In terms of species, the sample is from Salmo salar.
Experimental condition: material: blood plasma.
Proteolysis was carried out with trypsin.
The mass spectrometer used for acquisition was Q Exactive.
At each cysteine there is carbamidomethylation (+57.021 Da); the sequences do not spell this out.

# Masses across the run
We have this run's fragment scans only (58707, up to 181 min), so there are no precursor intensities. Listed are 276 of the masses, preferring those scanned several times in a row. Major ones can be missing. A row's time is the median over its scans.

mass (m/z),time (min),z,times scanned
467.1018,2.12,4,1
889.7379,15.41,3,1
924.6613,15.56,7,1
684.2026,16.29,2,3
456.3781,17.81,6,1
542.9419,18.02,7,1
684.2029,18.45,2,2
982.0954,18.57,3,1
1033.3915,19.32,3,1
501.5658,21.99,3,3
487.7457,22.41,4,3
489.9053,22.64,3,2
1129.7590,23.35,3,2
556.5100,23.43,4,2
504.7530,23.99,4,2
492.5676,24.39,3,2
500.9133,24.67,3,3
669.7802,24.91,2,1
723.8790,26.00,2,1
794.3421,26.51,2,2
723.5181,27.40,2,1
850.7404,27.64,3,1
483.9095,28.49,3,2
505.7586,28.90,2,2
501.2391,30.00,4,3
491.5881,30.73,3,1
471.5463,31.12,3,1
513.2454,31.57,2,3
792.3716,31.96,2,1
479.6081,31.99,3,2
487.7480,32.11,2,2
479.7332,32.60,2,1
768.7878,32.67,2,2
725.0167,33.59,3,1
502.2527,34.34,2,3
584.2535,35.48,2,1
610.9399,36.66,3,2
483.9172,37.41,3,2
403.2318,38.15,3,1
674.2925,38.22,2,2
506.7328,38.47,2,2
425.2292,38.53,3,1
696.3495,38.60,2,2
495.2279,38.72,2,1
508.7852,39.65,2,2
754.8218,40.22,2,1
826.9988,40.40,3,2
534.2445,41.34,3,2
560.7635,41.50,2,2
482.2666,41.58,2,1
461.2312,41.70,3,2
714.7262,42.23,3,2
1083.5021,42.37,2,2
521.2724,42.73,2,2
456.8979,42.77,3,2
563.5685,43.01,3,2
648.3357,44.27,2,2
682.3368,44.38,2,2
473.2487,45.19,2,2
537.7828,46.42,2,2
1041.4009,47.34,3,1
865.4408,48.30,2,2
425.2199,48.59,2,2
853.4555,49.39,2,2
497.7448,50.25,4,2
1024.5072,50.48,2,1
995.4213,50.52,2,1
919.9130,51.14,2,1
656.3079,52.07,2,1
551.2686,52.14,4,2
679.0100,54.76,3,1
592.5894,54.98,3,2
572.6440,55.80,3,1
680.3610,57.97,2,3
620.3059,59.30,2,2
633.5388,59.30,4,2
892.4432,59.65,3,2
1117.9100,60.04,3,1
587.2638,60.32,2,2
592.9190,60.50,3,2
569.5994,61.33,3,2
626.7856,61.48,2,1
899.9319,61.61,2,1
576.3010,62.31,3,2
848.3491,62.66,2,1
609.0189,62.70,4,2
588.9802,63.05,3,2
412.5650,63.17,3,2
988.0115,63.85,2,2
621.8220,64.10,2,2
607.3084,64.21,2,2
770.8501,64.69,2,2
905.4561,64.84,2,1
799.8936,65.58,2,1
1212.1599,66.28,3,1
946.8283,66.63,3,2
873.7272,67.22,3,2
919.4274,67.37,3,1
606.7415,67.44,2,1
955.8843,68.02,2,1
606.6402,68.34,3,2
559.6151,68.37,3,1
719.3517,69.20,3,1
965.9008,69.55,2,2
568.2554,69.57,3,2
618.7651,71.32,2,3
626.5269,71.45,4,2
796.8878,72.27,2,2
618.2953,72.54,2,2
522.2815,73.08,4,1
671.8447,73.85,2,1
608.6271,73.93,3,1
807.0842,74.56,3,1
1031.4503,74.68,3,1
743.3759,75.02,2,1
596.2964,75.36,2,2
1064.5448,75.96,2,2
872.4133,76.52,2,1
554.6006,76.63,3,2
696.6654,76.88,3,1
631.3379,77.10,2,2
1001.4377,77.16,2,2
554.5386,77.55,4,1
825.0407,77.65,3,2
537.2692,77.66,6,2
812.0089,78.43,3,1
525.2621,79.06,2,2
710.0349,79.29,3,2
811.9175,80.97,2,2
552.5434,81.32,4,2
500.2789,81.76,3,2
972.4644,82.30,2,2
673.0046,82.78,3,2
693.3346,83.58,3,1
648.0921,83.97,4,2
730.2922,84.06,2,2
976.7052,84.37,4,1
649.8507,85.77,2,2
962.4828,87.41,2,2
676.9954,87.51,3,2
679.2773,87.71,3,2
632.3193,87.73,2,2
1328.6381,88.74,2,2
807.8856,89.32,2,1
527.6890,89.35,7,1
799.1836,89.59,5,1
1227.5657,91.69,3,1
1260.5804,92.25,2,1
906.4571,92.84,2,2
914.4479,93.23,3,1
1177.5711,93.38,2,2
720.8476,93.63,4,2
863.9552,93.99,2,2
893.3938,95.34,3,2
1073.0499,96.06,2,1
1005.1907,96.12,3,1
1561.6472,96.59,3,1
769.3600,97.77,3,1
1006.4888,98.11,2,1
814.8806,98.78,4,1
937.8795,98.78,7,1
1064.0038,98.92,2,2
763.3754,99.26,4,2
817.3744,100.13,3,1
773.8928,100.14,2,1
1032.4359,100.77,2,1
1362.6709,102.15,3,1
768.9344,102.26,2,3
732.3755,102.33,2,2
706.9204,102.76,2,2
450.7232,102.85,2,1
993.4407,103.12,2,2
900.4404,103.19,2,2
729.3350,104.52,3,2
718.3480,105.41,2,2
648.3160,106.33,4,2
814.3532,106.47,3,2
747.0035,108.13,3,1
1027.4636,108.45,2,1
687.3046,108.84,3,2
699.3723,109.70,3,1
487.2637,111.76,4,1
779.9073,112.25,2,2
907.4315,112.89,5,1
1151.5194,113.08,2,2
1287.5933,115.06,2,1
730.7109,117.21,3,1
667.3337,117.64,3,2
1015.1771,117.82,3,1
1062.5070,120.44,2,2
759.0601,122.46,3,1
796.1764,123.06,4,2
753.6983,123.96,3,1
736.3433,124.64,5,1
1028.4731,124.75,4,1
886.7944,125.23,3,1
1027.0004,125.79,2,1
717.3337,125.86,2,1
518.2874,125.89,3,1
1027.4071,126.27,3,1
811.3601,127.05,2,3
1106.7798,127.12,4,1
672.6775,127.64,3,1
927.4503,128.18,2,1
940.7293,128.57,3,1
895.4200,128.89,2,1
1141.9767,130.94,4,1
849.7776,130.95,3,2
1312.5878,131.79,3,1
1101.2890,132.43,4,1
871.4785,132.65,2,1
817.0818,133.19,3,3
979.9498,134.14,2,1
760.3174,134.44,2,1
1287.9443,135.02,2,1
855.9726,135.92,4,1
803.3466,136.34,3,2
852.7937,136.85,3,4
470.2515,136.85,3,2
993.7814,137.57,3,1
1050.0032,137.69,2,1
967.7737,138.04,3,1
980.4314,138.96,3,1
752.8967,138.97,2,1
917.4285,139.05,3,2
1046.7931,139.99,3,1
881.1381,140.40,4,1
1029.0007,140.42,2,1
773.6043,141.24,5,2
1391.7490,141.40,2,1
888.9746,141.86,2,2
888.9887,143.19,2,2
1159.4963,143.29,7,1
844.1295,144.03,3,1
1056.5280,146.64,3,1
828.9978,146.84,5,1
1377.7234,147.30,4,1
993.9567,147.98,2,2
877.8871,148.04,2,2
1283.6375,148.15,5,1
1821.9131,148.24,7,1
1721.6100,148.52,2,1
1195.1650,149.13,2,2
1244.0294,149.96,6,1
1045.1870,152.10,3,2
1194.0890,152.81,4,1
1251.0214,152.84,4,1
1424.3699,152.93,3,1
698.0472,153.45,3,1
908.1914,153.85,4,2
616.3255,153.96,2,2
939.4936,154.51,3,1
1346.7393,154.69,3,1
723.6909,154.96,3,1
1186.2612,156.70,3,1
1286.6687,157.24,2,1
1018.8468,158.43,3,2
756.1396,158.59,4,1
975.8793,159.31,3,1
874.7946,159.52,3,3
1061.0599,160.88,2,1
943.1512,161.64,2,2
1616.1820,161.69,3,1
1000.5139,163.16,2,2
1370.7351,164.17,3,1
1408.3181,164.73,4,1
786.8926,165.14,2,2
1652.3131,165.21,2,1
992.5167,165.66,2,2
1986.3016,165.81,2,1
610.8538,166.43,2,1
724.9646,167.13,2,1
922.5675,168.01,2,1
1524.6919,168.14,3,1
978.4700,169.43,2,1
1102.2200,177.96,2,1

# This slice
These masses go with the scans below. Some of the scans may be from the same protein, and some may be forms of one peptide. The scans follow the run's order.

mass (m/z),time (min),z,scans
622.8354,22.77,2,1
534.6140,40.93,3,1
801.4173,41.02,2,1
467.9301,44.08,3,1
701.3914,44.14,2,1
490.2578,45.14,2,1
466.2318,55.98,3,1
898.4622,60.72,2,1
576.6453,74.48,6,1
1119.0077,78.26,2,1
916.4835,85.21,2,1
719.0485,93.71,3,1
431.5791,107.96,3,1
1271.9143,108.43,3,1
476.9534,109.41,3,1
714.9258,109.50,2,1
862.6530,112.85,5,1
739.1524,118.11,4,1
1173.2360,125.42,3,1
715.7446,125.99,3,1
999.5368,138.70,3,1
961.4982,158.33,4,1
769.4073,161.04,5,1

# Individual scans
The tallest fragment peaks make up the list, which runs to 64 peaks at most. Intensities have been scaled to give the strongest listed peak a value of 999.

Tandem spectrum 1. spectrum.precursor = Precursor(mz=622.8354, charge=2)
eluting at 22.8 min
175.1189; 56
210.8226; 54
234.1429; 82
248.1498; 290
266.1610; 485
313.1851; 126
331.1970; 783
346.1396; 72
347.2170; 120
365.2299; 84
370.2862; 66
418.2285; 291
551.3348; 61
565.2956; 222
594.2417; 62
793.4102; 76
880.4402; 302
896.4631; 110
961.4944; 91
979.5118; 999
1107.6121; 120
Candidate peptides:
  HKVSVEFSPSK | confident, 99%
Protein: Alpha-2-macroglobulin (LOC106580921, A0A1S3NRT6)
Peaks accounted for: 234.1429 [y2], 331.1970 [y3], 418.2285 [y4], 565.2956 [y5], 793.4102 [y7], 880.4402 [y8], 979.5118 [y9], 1107.6121 [y10], 266.1610 [b2], 365.2299 [b3], 551.3348 [b5], 313.1851 [y3-H2O], 961.4944 [y9-H2O], 248.1498 [b2-H2O], 347.2170 [b3-H2O], 896.4631 [b8-H2O]

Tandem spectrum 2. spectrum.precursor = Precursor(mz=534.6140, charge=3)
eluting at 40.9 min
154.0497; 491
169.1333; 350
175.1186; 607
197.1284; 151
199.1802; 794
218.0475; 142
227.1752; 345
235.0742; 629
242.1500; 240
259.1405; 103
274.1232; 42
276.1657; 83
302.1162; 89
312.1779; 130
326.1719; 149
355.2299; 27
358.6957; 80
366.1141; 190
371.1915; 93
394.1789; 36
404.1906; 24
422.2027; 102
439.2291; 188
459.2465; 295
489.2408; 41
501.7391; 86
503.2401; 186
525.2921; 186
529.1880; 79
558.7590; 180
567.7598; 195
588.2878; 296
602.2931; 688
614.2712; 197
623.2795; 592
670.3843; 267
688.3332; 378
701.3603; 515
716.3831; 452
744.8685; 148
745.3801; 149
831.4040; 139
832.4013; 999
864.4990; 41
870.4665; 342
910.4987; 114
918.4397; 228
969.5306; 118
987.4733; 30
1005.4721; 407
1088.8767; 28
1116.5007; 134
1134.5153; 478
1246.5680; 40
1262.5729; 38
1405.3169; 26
Candidate peptides:
  ILLQESSDKEFHR | confident, 99%
Protein: Alpha-2-macroglobulin (LOC106580921, A0A1S3NRT6)
Peaks accounted for: 175.1186 [y1], 312.1779 [y2], 459.2465 [y3], 588.2878 [y4], 716.3831 [y5], 358.6957 [y5 2+], 831.4040 [y6], 918.4397 [y7], 1005.4721 [y8], 503.2401 [y8 2+], 1134.5153 [y9], 567.7598 [y9 2+], 1262.5729 [y10], 688.3332 [y11 2+], 744.8685 [y12 2+], 227.1752 [b2], 1116.5007 [y9-H2O], 558.7590 [y9-H2O 2+], 623.2795 [y10-NH3 2+], 199.1802 [a2], 242.1500 [LQ internal], 371.1915 [LQE internal]
Likely co-fragmented peptide: SM[+15.9949]MVYYTR (2+, m/z 533.74): 235.0742 [b2], 276.1657 [y2], 366.1141 [b3], 439.2291 [y3], 602.2931 [y4], 701.3603 [y5], 832.4013 [y6]

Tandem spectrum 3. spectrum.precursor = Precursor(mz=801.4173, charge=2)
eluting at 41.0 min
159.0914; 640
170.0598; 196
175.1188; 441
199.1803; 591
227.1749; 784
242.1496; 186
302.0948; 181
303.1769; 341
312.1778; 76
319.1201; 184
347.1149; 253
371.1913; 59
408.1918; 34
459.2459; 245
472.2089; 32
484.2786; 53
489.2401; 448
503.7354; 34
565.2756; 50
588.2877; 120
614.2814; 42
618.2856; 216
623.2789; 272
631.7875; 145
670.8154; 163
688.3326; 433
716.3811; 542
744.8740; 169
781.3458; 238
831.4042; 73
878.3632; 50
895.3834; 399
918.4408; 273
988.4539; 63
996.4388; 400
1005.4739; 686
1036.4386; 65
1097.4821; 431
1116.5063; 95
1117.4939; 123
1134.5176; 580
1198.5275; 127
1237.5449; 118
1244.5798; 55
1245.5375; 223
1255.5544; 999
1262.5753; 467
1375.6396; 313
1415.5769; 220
Same neutral mass as scan 2, in a different charge state and at about the same time. Shared peaks include scan 2's y5, y6, y7, y8, y9, y10, y11 2+ and y12 2+.
Candidate peptides:
  ILLQESSDKEFHR | confident, 99%
Protein: Alpha-2-macroglobulin (LOC106580921, A0A1S3NRT6)
Peaks accounted for: 175.1188 [y1], 312.1778 [y2], 459.2459 [y3], 588.2877 [y4], 716.3811 [y5], 831.4042 [y6], 918.4408 [y7], 1005.4739 [y8], 1134.5176 [y9], 1262.5753 [y10], 631.7875 [y10 2+], 688.3326 [y11 2+], 744.8740 [y12 2+], 227.1749 [b2], 988.4539 [y8-NH3], 1116.5063 [y9-H2O], 1117.4939 [y9-NH3], 1245.5375 [y10-NH3], 623.2789 [y10-NH3 2+], 199.1803 [a2], 242.1496 [LQ internal], 371.1913 [LQE internal], 484.2786 [LLQE internal]

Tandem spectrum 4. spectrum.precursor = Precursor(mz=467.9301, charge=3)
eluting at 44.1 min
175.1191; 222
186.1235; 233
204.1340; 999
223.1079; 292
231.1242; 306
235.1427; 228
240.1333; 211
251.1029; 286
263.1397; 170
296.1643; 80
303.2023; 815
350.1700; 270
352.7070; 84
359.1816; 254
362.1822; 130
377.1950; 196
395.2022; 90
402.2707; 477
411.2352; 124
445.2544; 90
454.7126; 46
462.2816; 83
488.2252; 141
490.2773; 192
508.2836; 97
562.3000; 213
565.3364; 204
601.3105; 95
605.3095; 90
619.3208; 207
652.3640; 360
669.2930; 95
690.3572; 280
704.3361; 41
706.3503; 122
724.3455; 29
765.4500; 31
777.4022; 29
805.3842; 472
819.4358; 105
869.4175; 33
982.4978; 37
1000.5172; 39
Candidate peptides:
  EKHIELSYVVGK | confident, 99%
Protein: Alpha-2-macroglobulin (LOC106580921, A0A1S3NRT6)
Peaks accounted for: 204.1340 [y2], 303.2023 [y3], 402.2707 [y4], 565.3364 [y5], 652.3640 [y6], 765.4500 [y7], 395.2022 [b3], 508.2836 [b4], 1000.5172 [b8], 186.1235 [y2-H2O], 240.1333 [b2-H2O], 377.1950 [b3-H2O], 490.2773 [b4-H2O], 619.3208 [b5-H2O], 819.4358 [b7-H2O], 982.4978 [b8-H2O], 223.1079 [SY-CO internal], 235.1427 [YV-CO internal], 251.1029 [SY internal], 263.1397 [YV internal], 350.1700 [SYV internal]

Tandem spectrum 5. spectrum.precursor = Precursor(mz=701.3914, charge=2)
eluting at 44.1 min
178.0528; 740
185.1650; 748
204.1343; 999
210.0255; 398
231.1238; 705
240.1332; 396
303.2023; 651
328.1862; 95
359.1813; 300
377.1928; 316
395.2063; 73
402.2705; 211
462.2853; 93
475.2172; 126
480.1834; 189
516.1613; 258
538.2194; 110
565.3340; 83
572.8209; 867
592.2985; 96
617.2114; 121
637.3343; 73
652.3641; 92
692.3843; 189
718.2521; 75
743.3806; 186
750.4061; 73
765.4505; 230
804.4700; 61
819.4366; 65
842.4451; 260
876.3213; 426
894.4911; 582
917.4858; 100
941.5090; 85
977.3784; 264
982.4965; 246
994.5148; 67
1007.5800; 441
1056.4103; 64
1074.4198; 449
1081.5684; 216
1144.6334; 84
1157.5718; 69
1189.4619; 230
The same neutral mass as scan 4, in a different charge state and at about the same time. The peaks in common include scan 4's b3, y2, y3, y4, y5, y6 and y7.
Candidate peptides:
  EKHIELSYVVGK | confident, 99%
Protein: Alpha-2-macroglobulin (LOC106580921, A0A1S3NRT6)
Peaks accounted for: 204.1343 [y2], 303.2023 [y3], 402.2705 [y4], 565.3340 [y5], 652.3641 [y6], 765.4505 [y7], 894.4911 [y8], 1007.5800 [y9], 1144.6334 [y10], 572.8209 [y10 2+], 395.2063 [b3], 637.3343 [b5], 750.4061 [b6], 240.1332 [b2-H2O], 377.1928 [b3-H2O], 819.4366 [b7-H2O], 982.4965 [b8-H2O], 1081.5684 [b9-H2O], 692.3843 [precursor-H2O 2+]

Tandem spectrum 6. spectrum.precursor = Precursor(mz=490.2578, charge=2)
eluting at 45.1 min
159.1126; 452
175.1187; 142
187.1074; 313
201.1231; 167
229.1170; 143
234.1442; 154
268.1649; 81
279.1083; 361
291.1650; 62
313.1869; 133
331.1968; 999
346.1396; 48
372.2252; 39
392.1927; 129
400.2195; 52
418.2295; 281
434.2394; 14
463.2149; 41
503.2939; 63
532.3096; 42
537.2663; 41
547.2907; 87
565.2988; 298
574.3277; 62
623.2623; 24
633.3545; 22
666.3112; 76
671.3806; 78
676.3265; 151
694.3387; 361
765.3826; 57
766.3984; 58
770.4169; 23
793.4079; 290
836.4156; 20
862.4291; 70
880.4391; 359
Against scan 1, this peptide measures about 265.16 Da lighter. The peaks in common include that scan's y2, y3, y4, y5, y7 and y8.
Candidate peptides:
  VSVEFSPSK | confident, 99%
Protein: Alpha-2-macroglobulin (LOC106580921, A0A1S3NRT6)
Peaks accounted for: 234.1442 [y2], 331.1968 [y3], 418.2295 [y4], 565.2988 [y5], 694.3387 [y6], 793.4079 [y7], 880.4391 [y8], 187.1074 [b2], 313.1869 [y3-H2O], 400.2195 [y4-H2O], 547.2907 [y5-H2O], 676.3265 [y6-H2O], 862.4291 [y8-H2O], 268.1649 [b3-H2O], 159.1126 [a2], 201.1231 [VE-CO internal], 229.1170 [VE internal], 463.2149 [SVEF internal]

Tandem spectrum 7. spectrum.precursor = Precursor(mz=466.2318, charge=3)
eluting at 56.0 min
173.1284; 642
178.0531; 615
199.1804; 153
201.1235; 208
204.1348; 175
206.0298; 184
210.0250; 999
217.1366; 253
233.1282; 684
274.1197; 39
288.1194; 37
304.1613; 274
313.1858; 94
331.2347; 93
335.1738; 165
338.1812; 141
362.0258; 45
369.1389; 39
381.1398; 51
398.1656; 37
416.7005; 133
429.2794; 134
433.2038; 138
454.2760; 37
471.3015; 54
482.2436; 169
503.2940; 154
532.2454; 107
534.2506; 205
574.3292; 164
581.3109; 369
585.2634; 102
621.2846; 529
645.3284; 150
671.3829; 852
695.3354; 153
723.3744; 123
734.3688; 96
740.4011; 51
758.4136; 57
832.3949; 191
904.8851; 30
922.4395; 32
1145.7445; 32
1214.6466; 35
Candidate peptides:
  VQGETFLSTEER at M+1 | fairly confident, 90%
Protein: Alpha-2-macroglobulin (LOC106580921, A0A1S3NRT6)
Peaks accounted for: 304.1613 [y2], 433.2038 [y3], 534.2506 [y4], 621.2846 [y5], 734.3688 [y6]

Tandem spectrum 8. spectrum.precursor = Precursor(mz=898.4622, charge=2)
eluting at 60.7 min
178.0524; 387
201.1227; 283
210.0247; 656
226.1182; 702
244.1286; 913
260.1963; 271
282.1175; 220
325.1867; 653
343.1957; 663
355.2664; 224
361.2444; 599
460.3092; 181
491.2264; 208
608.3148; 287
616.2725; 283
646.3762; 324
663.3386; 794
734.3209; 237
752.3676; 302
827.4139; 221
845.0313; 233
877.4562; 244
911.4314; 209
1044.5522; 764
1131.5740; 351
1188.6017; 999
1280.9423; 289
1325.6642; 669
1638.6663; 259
Candidate peptides:
  [+43.0058]-VTVQHGSPATEGEVTLK | fairly confident, 90%
Protein: Alpha-2-macroglobulin (LOC106580921, A0A1S3NRT6)
Peaks accounted for: 260.1963 [y2], 361.2444 [y3], 460.3092 [y4], 646.3762 [y6], 1044.5522 [y10], 1131.5740 [y11], 1188.6017 [y12], 1325.6642 [y13], 663.3386 [y13 2+], 827.4139 [y16 2+], 244.1286 [b2], 343.1957 [b3], 608.3148 [b5], 752.3676 [b7], 226.1182 [b2-H2O], 325.1867 [b3-H2O], 201.1227 [TV internal], 282.1175 [HGS internal]

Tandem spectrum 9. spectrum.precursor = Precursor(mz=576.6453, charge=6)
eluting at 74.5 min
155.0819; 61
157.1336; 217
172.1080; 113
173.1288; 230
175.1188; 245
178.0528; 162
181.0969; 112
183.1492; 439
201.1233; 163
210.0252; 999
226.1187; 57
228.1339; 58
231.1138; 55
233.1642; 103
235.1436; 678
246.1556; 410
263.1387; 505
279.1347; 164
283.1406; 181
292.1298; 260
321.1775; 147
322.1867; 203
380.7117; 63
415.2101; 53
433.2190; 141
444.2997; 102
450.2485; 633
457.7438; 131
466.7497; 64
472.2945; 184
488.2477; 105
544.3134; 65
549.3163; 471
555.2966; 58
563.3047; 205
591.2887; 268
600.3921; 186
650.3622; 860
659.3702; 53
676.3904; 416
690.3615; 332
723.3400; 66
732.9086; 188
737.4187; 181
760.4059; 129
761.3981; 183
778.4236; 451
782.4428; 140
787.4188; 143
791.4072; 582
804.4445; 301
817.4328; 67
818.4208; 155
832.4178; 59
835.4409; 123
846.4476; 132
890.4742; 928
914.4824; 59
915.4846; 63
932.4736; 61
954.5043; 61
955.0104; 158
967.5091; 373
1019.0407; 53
Candidate peptides:
  KVMIKPYKPMTFVQTDKPIYNPGQTVQFR | confident, 99%
Protein: Alpha-2-macroglobulin (LOC106580921, A0A1S3NRT6)
Peaks accounted for: 175.1188 [y1], 322.1867 [y2], 450.2485 [y3], 549.3163 [y4], 650.3622 [y5], 778.4236 [y6], 835.4409 [y7], 466.7497 [y8 2+], 555.2966 [y28 6+], 472.2945 [b4], 600.3921 [b5], 659.3702 [b11 2+], 732.9086 [b12 2+], 782.4428 [b13 2+], 954.5043 [b16 2+], 433.2190 [y3-NH3], 760.4059 [y6-H2O], 761.3981 [y6-NH3], 380.7117 [y6-H2O 2+], 817.4328 [y7-H2O], 818.4208 [y7-NH3], 914.4824 [y8-H2O], 457.7438 [y8-H2O 2+], 228.1339 [b4-NH3 2+], 444.2997 [a4], 283.1406 [PGQ internal], 488.2477 [PIYN internal], 915.4846 [y8-H2O isotope]

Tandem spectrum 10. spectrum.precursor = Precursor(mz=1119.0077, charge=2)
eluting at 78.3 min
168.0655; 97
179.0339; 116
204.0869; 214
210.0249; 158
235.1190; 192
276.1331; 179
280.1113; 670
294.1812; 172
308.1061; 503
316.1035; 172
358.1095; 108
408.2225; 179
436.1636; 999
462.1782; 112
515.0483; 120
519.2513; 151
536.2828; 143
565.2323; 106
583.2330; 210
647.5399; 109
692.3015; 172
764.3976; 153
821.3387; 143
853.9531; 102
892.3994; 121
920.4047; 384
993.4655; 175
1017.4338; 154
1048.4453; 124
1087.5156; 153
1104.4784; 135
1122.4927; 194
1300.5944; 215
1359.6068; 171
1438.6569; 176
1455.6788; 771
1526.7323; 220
Candidate peptides:
  CFQFQAPHVENDEVQNFK | confident, 99%
Protein: Alpha-2-macroglobulin (LOC106580921, A0A1S3NRT6)
Peaks accounted for: 294.1812 [y2], 408.2225 [y3], 536.2828 [y4], 764.3976 [y6], 993.4655 [y8], 1122.4927 [y9], 1455.6788 [y12], 1526.7323 [y13], 308.1061 [b2], 436.1636 [b3], 583.2330 [b4], 519.2513 [y4-NH3], 1104.4784 [y9-H2O], 1438.6569 [y12-NH3], 565.2323 [b4-H2O], 280.1113 [a2], 235.1190 [PH internal], 276.1331 [FQ internal], 692.3015 [PHVEND internal]

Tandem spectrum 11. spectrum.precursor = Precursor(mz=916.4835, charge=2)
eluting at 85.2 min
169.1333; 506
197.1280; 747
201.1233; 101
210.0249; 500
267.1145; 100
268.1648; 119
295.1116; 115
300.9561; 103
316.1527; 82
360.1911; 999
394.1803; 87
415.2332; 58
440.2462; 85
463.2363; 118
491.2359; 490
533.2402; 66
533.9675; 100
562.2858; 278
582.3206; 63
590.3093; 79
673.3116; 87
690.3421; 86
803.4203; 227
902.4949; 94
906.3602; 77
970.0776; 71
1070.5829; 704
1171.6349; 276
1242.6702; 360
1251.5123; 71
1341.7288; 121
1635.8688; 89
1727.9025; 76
Candidate peptides:
  PVYMVATPAVIQAGSEAK | confident, 99%
Protein: Alpha-2-macroglobulin (LOC106580921, A0A1S3NRT6)
Peaks accounted for: 562.2858 [y6], 690.3421 [y7], 803.4203 [y8], 902.4949 [y9], 1070.5829 [y11], 1171.6349 [y12], 1242.6702 [y13], 1635.8688 [y16], 197.1280 [b2], 360.1911 [b3], 491.2359 [b4], 590.3093 [b5], 1341.7288 [b13], 201.1233 [y2-NH3], 673.3116 [y7-NH3], 169.1333 [a2], 463.2363 [a4], 267.1145 [YM-CO internal], 268.1648 [PAV internal], 295.1116 [YM internal], 394.1803 [VYM internal]

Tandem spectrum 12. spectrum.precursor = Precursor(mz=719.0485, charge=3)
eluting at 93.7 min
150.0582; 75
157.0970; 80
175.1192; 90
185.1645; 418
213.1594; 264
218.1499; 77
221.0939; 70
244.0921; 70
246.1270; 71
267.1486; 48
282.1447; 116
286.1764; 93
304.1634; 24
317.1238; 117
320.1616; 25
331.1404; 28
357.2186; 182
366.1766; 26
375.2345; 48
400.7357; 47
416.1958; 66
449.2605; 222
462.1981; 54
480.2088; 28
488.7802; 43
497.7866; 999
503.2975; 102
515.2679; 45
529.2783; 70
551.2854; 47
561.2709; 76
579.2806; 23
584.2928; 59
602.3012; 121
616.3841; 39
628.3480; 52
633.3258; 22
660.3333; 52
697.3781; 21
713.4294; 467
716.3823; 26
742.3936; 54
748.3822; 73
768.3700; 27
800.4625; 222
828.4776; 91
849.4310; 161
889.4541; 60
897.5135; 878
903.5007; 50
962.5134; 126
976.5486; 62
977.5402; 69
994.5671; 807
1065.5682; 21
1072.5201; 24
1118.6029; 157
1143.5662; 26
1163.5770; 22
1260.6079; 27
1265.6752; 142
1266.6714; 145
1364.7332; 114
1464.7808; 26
Candidate peptides:
  LVMGQVGGFGGSAPPSPIQTVR | confident, 99%
Protein: Alpha-2-macroglobulin (LOC106580921, A0A1S3NRT6)
Peaks accounted for: 175.1192 [y1], 375.2345 [y3], 503.2975 [y4], 713.4294 [y6], 357.2186 [y6 2+], 800.4625 [y7], 400.7357 [y7 2+], 897.5135 [y8], 449.2605 [y8 2+], 994.5671 [y9], 497.7866 [y9 2+], 1266.6714 [y13], 213.1594 [b2], 529.2783 [b5], 628.3480 [b6], 742.3936 [b8], 889.4541 [b9], 976.5486 [y9-H2O], 977.5402 [y9-NH3], 488.7802 [y9-H2O 2+], 1072.5201 [b12-H2O], 1143.5662 [b13-H2O], 185.1645 [a2], 157.0970 [VG internal], 282.1447 [PPS internal], 416.1958 [VMGQ internal]

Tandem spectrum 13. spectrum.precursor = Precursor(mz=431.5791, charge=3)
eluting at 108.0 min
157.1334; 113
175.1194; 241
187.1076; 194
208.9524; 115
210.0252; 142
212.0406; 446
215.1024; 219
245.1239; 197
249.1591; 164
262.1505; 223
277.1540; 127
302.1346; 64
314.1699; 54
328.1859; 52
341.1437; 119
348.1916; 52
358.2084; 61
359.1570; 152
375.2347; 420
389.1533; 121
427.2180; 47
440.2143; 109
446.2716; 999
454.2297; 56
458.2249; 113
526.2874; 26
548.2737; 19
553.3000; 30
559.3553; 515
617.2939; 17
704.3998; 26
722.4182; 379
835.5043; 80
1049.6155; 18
Candidate peptides:
  GSVDVLYLALSR | tentative, 50%
  GSVDVIYLALSR | tentative, 50%
The sequence fits with Ile and with Leu.
Protein: Alpha-2-macroglobulin (LOC106580921, A0A1S3NRT6)
Peaks accounted for (first sequence): 175.1194 [y1], 262.1505 [y2], 375.2347 [y3], 446.2716 [y4], 559.3553 [y5], 722.4182 [y6], 835.5043 [y7], 359.1570 [b4], 458.2249 [b5], 245.1239 [y2-NH3], 358.2084 [y3-NH3], 341.1437 [b4-H2O], 440.2143 [b5-H2O], 553.3000 [b6-H2O], 187.1076 [SV internal], 215.1024 [VD internal], 249.1591 [LY-CO internal], 277.1540 [LY internal], 302.1346 [SVD internal], 314.1699 [VDV internal], 328.1859 [DVL internal], 348.1916 [YLA internal]

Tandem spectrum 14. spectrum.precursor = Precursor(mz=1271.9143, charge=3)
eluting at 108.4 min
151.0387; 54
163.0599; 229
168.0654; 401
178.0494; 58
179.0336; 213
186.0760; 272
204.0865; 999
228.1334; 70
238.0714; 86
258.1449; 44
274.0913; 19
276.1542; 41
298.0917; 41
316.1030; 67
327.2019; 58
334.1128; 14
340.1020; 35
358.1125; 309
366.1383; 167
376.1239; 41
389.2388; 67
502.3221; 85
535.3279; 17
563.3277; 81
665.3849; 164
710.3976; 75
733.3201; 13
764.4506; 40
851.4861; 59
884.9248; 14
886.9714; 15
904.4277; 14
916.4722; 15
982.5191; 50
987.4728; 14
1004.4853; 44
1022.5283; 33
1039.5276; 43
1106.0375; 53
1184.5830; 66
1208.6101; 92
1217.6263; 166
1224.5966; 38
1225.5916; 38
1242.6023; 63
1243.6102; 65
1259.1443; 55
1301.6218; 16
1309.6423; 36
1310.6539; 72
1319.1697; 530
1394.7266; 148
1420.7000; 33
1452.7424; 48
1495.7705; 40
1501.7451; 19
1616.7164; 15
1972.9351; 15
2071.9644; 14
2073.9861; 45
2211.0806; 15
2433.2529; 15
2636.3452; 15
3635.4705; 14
Candidate peptides: unassigned

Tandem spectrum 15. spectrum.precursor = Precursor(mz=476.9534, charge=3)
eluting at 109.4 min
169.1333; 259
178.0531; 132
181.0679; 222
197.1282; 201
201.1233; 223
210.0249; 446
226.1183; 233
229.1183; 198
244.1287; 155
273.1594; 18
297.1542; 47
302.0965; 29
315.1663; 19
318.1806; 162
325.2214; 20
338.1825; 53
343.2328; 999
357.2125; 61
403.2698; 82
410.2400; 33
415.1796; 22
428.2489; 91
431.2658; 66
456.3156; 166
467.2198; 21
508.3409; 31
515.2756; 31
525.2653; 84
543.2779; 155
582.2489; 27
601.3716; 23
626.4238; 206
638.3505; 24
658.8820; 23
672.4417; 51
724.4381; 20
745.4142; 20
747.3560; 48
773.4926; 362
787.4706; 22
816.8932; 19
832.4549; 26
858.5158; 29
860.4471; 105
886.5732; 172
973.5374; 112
Candidate peptides:
  LDADKIFGLLPVK | confident, 99%
Protein: Alpha-2-macroglobulin (LOC106580921, A0A1S3NRT6)
Peaks accounted for: 343.2328 [y3], 456.3156 [y4], 626.4238 [y6], 773.4926 [y7], 886.5732 [y8], 229.1183 [b2], 415.1796 [b4], 543.2779 [b5], 860.4471 [b8], 973.5374 [b9], 325.2214 [y3-H2O], 525.2653 [b5-H2O], 638.3505 [b6-H2O], 201.1233 [a2], 832.4549 [a8], 169.1333 [PV-CO internal], 197.1282 [PV internal], 244.1287 [DK internal], 302.0965 [DAD internal], 315.1663 [ADK internal], 318.1806 [IFG internal], 357.2125 [DKI internal], 428.2489 [ADKI internal], 431.2658 [IFGL internal]

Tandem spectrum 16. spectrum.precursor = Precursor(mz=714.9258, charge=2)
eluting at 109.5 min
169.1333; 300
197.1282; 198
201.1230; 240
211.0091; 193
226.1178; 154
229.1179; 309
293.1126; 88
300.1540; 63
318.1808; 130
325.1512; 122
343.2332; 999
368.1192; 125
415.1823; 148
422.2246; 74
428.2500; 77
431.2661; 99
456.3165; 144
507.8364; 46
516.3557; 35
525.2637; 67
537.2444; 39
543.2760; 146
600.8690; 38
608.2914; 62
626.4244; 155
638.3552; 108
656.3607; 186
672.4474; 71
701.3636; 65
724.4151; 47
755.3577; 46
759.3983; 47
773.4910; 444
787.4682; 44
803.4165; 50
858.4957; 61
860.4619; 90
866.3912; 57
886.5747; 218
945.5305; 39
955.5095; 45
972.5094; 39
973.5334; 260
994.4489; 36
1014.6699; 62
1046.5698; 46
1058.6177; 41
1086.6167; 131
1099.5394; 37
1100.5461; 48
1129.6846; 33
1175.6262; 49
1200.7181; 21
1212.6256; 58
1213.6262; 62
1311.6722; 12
The same neutral mass as scan 15, at another charge and at about the same time. Shared peaks include scan 15's b4, b5, b9, y3, y4, y6, y7 and y8.
Candidate peptides:
  LDADKIFGLLPVK | confident, 99%
Protein: Alpha-2-macroglobulin (LOC106580921, A0A1S3NRT6)
Peaks accounted for: 343.2332 [y3], 456.3165 [y4], 626.4244 [y6], 773.4910 [y7], 886.5747 [y8], 1014.6699 [y9], 507.8364 [y9 2+], 600.8690 [y11 2+], 229.1179 [b2], 300.1540 [b3], 415.1823 [b4], 543.2760 [b5], 656.3607 [b6], 973.5334 [b9], 1086.6167 [b10], 525.2637 [b5-H2O], 638.3552 [b6-H2O], 201.1230 [a2], 1058.6177 [a10], 169.1333 [PV-CO internal], 197.1282 [PV internal], 318.1808 [IFG internal], 428.2500 [ADKI internal], 431.2661 [IFGL internal]

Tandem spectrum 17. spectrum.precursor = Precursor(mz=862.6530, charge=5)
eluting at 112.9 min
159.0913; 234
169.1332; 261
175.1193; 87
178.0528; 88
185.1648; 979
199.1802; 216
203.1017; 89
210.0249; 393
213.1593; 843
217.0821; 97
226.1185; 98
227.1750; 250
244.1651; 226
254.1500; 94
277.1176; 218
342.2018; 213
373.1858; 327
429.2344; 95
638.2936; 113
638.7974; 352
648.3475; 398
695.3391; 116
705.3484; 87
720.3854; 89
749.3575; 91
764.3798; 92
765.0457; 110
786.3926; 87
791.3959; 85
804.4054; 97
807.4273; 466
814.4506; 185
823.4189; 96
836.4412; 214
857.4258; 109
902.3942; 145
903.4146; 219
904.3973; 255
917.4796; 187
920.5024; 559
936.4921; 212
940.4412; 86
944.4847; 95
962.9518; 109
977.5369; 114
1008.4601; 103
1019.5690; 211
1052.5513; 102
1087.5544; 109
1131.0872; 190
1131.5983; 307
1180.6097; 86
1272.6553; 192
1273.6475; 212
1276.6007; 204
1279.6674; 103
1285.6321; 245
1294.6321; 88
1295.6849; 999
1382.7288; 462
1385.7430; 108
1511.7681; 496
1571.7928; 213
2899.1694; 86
Candidate peptides:
  TTSSGNILQLSHPLNSEAPVGSYAIVVWIGENKIYHHFK at M+2 | tentative, 55%
Protein: Alpha-2-macroglobulin (LOC106580921, A0A1S3NRT6), if the peptide is right
Peaks accounted for: 1272.6553 [y10], 1385.7430 [y11], 1571.7928 [y12], 977.5369 [y16 2+], 1131.0872 [y19 2+], 1180.6097 [y20 2+], 203.1017 [b2], 1052.5513 [b21 2+], 1087.5544 [b22-NH3 2+], 159.0913 [immonium W], 1131.5983 [y19 2+ isotope], 1273.6475 [y10 isotope]

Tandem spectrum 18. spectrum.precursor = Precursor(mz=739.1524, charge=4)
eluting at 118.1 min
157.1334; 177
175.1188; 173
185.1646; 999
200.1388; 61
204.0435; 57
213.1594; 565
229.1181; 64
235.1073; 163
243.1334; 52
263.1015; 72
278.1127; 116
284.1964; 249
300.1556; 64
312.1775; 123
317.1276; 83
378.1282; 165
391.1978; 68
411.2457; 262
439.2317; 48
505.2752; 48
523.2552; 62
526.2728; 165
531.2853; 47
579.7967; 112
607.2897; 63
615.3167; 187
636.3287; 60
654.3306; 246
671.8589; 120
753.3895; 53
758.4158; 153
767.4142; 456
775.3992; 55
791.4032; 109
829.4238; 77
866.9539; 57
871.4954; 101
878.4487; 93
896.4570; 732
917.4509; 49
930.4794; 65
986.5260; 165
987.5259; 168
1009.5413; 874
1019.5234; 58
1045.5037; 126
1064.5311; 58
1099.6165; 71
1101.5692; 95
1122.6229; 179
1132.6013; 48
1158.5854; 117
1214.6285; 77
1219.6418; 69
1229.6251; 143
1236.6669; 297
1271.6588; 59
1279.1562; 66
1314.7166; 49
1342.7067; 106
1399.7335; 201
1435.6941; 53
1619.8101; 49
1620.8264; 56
Candidate peptides:
  VIALDTSFRPVNQLYNIIELQDVHR | confident, 99%
Protein: Alpha-2-macroglobulin (LOC106580921, A0A1S3NRT6)
Peaks accounted for: 175.1188 [y1], 312.1775 [y2], 411.2457 [y3], 526.2728 [y4], 654.3306 [y5], 767.4142 [y6], 896.4570 [y7], 1009.5413 [y8], 505.2752 [y8 2+], 1122.6229 [y9], 1236.6669 [y10], 1399.7335 [y11], 1279.1562 [y21 2+], 213.1594 [b2], 284.1964 [b3], 878.4487 [y7-H2O], 1219.6418 [y10-NH3], 986.5260 [b9-NH3], 185.1646 [a2], 229.1181 [LD internal], 235.1073 [SF internal], 243.1334 [IE internal], 278.1127 [YN internal], 300.1556 [ALD internal], 391.1978 [LYN internal], 439.2317 [PVNQ internal], 987.5259 [b9-NH3 isotope]

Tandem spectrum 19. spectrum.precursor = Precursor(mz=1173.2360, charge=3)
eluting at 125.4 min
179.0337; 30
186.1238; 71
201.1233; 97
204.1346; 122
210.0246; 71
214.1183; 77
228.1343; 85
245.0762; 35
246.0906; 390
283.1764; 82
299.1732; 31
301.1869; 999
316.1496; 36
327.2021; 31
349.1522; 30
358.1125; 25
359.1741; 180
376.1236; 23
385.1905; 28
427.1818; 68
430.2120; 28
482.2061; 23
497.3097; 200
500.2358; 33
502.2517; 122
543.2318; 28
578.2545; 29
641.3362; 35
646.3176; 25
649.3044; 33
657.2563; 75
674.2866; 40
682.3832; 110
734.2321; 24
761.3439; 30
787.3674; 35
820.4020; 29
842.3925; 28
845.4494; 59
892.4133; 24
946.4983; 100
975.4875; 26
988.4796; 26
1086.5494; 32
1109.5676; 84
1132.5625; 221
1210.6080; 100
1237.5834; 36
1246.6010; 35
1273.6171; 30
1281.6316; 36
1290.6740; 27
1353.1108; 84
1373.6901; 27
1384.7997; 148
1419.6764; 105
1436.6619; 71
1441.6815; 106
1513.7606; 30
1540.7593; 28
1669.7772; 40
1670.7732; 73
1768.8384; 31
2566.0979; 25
Candidate peptides:
  MNLADEISVVQEEYKVEVCATYTYGQPVPGK | confident, 99%
Protein: Alpha-2-macroglobulin (LOC106580921, A0A1S3NRT6)
Peaks accounted for: 204.1346 [y2], 301.1869 [y3], 497.3097 [y5], 682.3832 [y7], 845.4494 [y8], 946.4983 [y9], 1109.5676 [y10], 1210.6080 [y11], 1281.6316 [y12], 641.3362 [y12 2+], 1441.6815 [y13], 1540.7593 [y14], 1669.7772 [y15], 1768.8384 [y16], 246.0906 [b2], 359.1741 [b3], 430.2120 [b4], 674.2866 [b6], 787.3674 [b7], 186.1238 [y2-H2O], 283.1764 [y3-H2O], 657.2563 [b6-NH3], 201.1233 [IS internal], 228.1343 [NL internal], 245.0762 [DE internal], 299.1732 [NLA internal], 327.2021 [VVQ internal], 349.1522 [YGQ internal], 1670.7732 [y15 isotope]

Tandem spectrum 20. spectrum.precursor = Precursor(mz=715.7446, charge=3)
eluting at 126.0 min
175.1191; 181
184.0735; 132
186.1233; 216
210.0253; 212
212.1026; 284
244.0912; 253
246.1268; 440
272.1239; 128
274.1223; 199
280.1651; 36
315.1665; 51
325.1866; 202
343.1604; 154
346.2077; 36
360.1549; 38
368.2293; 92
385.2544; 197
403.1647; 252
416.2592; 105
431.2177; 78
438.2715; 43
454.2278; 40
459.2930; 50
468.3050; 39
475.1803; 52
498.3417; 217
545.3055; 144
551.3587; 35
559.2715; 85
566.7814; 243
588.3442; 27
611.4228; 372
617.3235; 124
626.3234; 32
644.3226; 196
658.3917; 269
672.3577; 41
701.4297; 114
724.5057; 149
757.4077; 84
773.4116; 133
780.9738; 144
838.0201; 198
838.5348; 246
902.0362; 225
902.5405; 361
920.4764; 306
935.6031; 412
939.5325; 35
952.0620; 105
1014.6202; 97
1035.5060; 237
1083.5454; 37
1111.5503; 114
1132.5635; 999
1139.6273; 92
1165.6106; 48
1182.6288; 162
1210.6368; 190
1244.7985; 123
Candidate peptides:
  [+43.0058]-AEVELCRPLVPNIIIPIR | fairly confident, 90%
Protein: Alpha-2-macroglobulin (LOC106580921, A0A1S3NRT6)
Peaks accounted for: 175.1191 [y1], 385.2544 [y3], 498.3417 [y4], 611.4228 [y5], 724.5057 [y6], 935.6031 [y8], 468.3050 [y8 2+], 1244.7985 [y11], 780.9738 [y13 2+], 902.0362 [y15 2+], 244.0912 [b2], 343.1604 [b3], 1111.5503 [b9], 1210.6368 [b10], 368.2293 [y3-NH3], 315.1665 [a3], 1182.6288 [a10], 325.1866 [PNI internal], 403.1647 [ELC internal], 438.2715 [PNII internal], 902.5405 [y15 2+ isotope]

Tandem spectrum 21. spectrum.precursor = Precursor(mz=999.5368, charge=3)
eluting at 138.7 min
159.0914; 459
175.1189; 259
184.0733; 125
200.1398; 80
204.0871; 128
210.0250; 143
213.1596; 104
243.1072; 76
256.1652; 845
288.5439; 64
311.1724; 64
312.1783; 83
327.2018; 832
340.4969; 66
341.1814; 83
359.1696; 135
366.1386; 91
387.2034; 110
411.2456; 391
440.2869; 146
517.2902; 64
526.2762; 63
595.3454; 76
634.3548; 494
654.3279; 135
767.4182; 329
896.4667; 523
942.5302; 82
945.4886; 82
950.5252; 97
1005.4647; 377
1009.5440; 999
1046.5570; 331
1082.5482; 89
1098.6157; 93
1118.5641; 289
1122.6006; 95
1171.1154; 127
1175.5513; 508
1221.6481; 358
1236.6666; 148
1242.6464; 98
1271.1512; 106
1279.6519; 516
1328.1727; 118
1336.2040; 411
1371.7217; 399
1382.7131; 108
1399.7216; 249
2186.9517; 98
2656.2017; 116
Compared with scan 18, the neutral mass is about 43.01 Da heavier. The peaks in common include that scan's y3, y4, y5, y6, y7, y8, y10 and y11. Shifted by that mass: that scan's b2 to 256.1652, b3 to 327.2018.
Candidate peptides:
  [+43.0058]-VIALDTSFRPVNQLYNIIELQDVHR | fairly confident, 90%
Protein: Alpha-2-macroglobulin (LOC106580921, A0A1S3NRT6)
Peaks accounted for: 175.1189 [y1], 312.1783 [y2], 411.2456 [y3], 526.2762 [y4], 654.3279 [y5], 767.4182 [y6], 896.4667 [y7], 1009.5440 [y8], 1236.6666 [y10], 1399.7216 [y11], 1171.1154 [y19 2+], 1221.6481 [y20 2+], 256.1652 [b2], 327.2018 [b3], 440.2869 [b4], 1046.5570 [b9], 1382.7131 [y11-NH3], 243.1072 [NQ internal], 311.1724 [PVN internal]

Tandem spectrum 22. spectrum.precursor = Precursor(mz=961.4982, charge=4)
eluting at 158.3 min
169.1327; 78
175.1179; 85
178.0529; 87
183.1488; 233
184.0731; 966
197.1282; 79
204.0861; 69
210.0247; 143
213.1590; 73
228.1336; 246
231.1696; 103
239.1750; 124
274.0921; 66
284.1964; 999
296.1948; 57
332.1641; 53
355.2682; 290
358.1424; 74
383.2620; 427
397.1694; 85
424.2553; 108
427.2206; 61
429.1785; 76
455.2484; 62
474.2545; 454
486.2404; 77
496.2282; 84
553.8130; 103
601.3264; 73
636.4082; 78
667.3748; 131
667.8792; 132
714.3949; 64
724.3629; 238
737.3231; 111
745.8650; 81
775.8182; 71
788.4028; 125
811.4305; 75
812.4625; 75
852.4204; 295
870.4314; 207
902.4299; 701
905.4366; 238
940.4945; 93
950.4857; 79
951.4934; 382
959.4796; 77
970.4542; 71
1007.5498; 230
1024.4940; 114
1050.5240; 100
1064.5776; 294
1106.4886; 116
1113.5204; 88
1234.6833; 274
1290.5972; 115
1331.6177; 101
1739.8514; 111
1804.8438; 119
Candidate peptides:
  LAVVPEMAPVVQVLVYSMLPSETVIAHSM[+15.9949]NFPTEK | fairly confident, 90%
Protein: Alpha-2-macroglobulin (LOC106580921, A0A1S3NRT6)
Peaks accounted for: 474.2545 [y4], 1106.4886 [y9], 1290.5972 [y11], 745.8650 [y13 2+], 902.4299 [y16 2+], 1024.4940 [y18 2+], 870.4314 [y23 3+], 284.1964 [b3], 383.2620 [b4], 811.4305 [b8], 1007.5498 [b10], 1234.6833 [b12], 905.4366 [y8-CH4SO], 1113.5204 [y10-CH4SO], 1739.8514 [y16-CH4SO], 355.2682 [a4], 296.1948 [VVP internal], 332.1641 [SML internal], 358.1424 [PEM internal], 424.2553 [PVVQ internal], 429.1785 [PEMA internal], 636.4082 [PVVQVL internal]

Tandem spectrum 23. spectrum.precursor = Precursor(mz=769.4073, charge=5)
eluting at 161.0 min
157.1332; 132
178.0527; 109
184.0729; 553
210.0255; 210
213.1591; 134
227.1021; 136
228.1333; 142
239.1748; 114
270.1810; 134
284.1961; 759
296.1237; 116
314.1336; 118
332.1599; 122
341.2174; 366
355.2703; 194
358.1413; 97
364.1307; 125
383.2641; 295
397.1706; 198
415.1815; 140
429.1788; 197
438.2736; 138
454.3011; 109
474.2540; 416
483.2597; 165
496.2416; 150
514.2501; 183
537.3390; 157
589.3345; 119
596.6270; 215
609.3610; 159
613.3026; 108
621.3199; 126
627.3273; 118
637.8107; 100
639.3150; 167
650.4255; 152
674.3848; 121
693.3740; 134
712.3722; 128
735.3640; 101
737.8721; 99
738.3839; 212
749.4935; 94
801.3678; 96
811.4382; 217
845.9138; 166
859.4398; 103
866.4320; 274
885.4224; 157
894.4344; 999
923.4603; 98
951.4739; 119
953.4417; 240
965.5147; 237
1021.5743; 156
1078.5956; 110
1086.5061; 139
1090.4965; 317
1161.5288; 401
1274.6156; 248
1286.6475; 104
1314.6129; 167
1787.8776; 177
The same neutral mass as scan 22, in a different charge state, but 3 min later. A modification may sit on another residue here, which would move the fragments between the two sites. The peaks in common include that scan's b3, b4, b8 and y4.
Candidate peptides:
  LAVVPEMAPVVQVLVYSM[+15.9949]LPSETVIAHSMNFPTEK | fairly confident, 85%
  LAVVPEM[+15.9949]APVVQVLVYSMLPSETVIAHSMNFPTEK | doubtful, 5%
Localization is not certain.
Protein: Alpha-2-macroglobulin (LOC106580921, A0A1S3NRT6)
Peaks accounted for (first sequence): 474.2540 [y4], 621.3199 [y5], 735.3640 [y6], 953.4417 [y8], 1090.4965 [y9], 1161.5288 [y10], 1274.6156 [y11], 637.8107 [y11 2+], 737.8721 [y13 2+], 845.9138 [y15 2+], 1787.8776 [y16], 894.4344 [y16 2+], 596.6270 [y16 3+], 284.1961 [b3], 383.2641 [b4], 609.3610 [b6], 811.4382 [b8], 885.4224 [y16-H2O 2+], 157.1332 [a2], 355.2703 [a4], 213.1591 [VL internal], 227.1021 [PE internal], 228.1333 [VQ internal], 270.1810 [AVV internal], 296.1237 [PSE-H2O internal], 314.1336 [PSE internal], 341.2174 [QVL internal], 358.1413 [PEM internal], 415.1815 [PSET internal], 429.1788 [PEMA internal], 514.2501 [PSETV internal]

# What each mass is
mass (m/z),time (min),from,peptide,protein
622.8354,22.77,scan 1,HKVSVEFSPSK,Alpha-2-macroglobulin (A0A1S3NRT6)
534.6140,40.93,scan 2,ILLQESSDKEFHR,Alpha-2-macroglobulin (A0A1S3NRT6)
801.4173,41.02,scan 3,ILLQESSDKEFHR,Alpha-2-macroglobulin (A0A1S3NRT6)
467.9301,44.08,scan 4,EKHIELSYVVGK,Alpha-2-macroglobulin (A0A1S3NRT6)
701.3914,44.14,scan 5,EKHIELSYVVGK,Alpha-2-macroglobulin (A0A1S3NRT6)
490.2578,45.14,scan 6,VSVEFSPSK,Alpha-2-macroglobulin (A0A1S3NRT6)
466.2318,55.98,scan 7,VQGETFLSTEER at M+1,Alpha-2-macroglobulin (A0A1S3NRT6)
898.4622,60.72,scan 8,[+43.0058]-VTVQHGSPATEGEVTLK,Alpha-2-macroglobulin (A0A1S3NRT6)
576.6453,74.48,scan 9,KVMIKPYKPMTFVQTDKPIYNPGQTVQFR,Alpha-2-macroglobulin (A0A1S3NRT6)
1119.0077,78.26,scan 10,CFQFQAPHVENDEVQNFK,Alpha-2-macroglobulin (A0A1S3NRT6)
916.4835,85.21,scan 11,PVYMVATPAVIQAGSEAK,Alpha-2-macroglobulin (A0A1S3NRT6)
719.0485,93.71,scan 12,LVMGQVGGFGGSAPPSPIQTVR,Alpha-2-macroglobulin (A0A1S3NRT6)
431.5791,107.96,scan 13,GSVDVLYLALSR (I or L uncertain),Alpha-2-macroglobulin (A0A1S3NRT6)
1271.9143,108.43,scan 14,unknown,-
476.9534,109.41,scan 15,LDADKIFGLLPVK,Alpha-2-macroglobulin (A0A1S3NRT6)
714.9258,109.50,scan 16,LDADKIFGLLPVK,Alpha-2-macroglobulin (A0A1S3NRT6)
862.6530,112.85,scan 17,TTSSGNILQLSHPLNSEAPVGSYAIVVWIGENKIYHHFK at M+2 (uncertain),"Alpha-2-macroglobulin (A0A1S3NRT6), if the peptide is right"
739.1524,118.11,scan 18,VIALDTSFRPVNQLYNIIELQDVHR,Alpha-2-macroglobulin (A0A1S3NRT6)
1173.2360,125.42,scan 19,MNLADEISVVQEEYKVEVCATYTYGQPVPGK,Alpha-2-macroglobulin (A0A1S3NRT6)
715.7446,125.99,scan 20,[+43.0058]-AEVELCRPLVPNIIIPIR,Alpha-2-macroglobulin (A0A1S3NRT6)
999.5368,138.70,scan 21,[+43.0058]-VIALDTSFRPVNQLYNIIELQDVHR,Alpha-2-macroglobulin (A0A1S3NRT6)
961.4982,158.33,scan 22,LAVVPEMAPVVQVLVYSMLPSETVIAHSM[+15.9949]NFPTEK,Alpha-2-macroglobulin (A0A1S3NRT6)
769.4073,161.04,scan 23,LAVVPEMAPVVQVLVYSM[+15.9949]LPSETVIAHSMNFPTEK (site uncertain),Alpha-2-macroglobulin (A0A1S3NRT6)

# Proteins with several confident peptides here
- Scans 1, 2, 3, 4, 5, 6, 7, 8, 9, 10, 11, 12, 13, 15, 16, 18, 19, 20, 21, 22 and 23: 16 peptides of Alpha-2-macroglobulin (LOC106580921, A0A1S3NRT6). These scans cover residues 29-46, 72-102, 105-170, 230-278, 347-358, 505-516, 527-578, 582-592, 629-641 and 727-748 of its 1461 residues. Scan 17 may belong here too.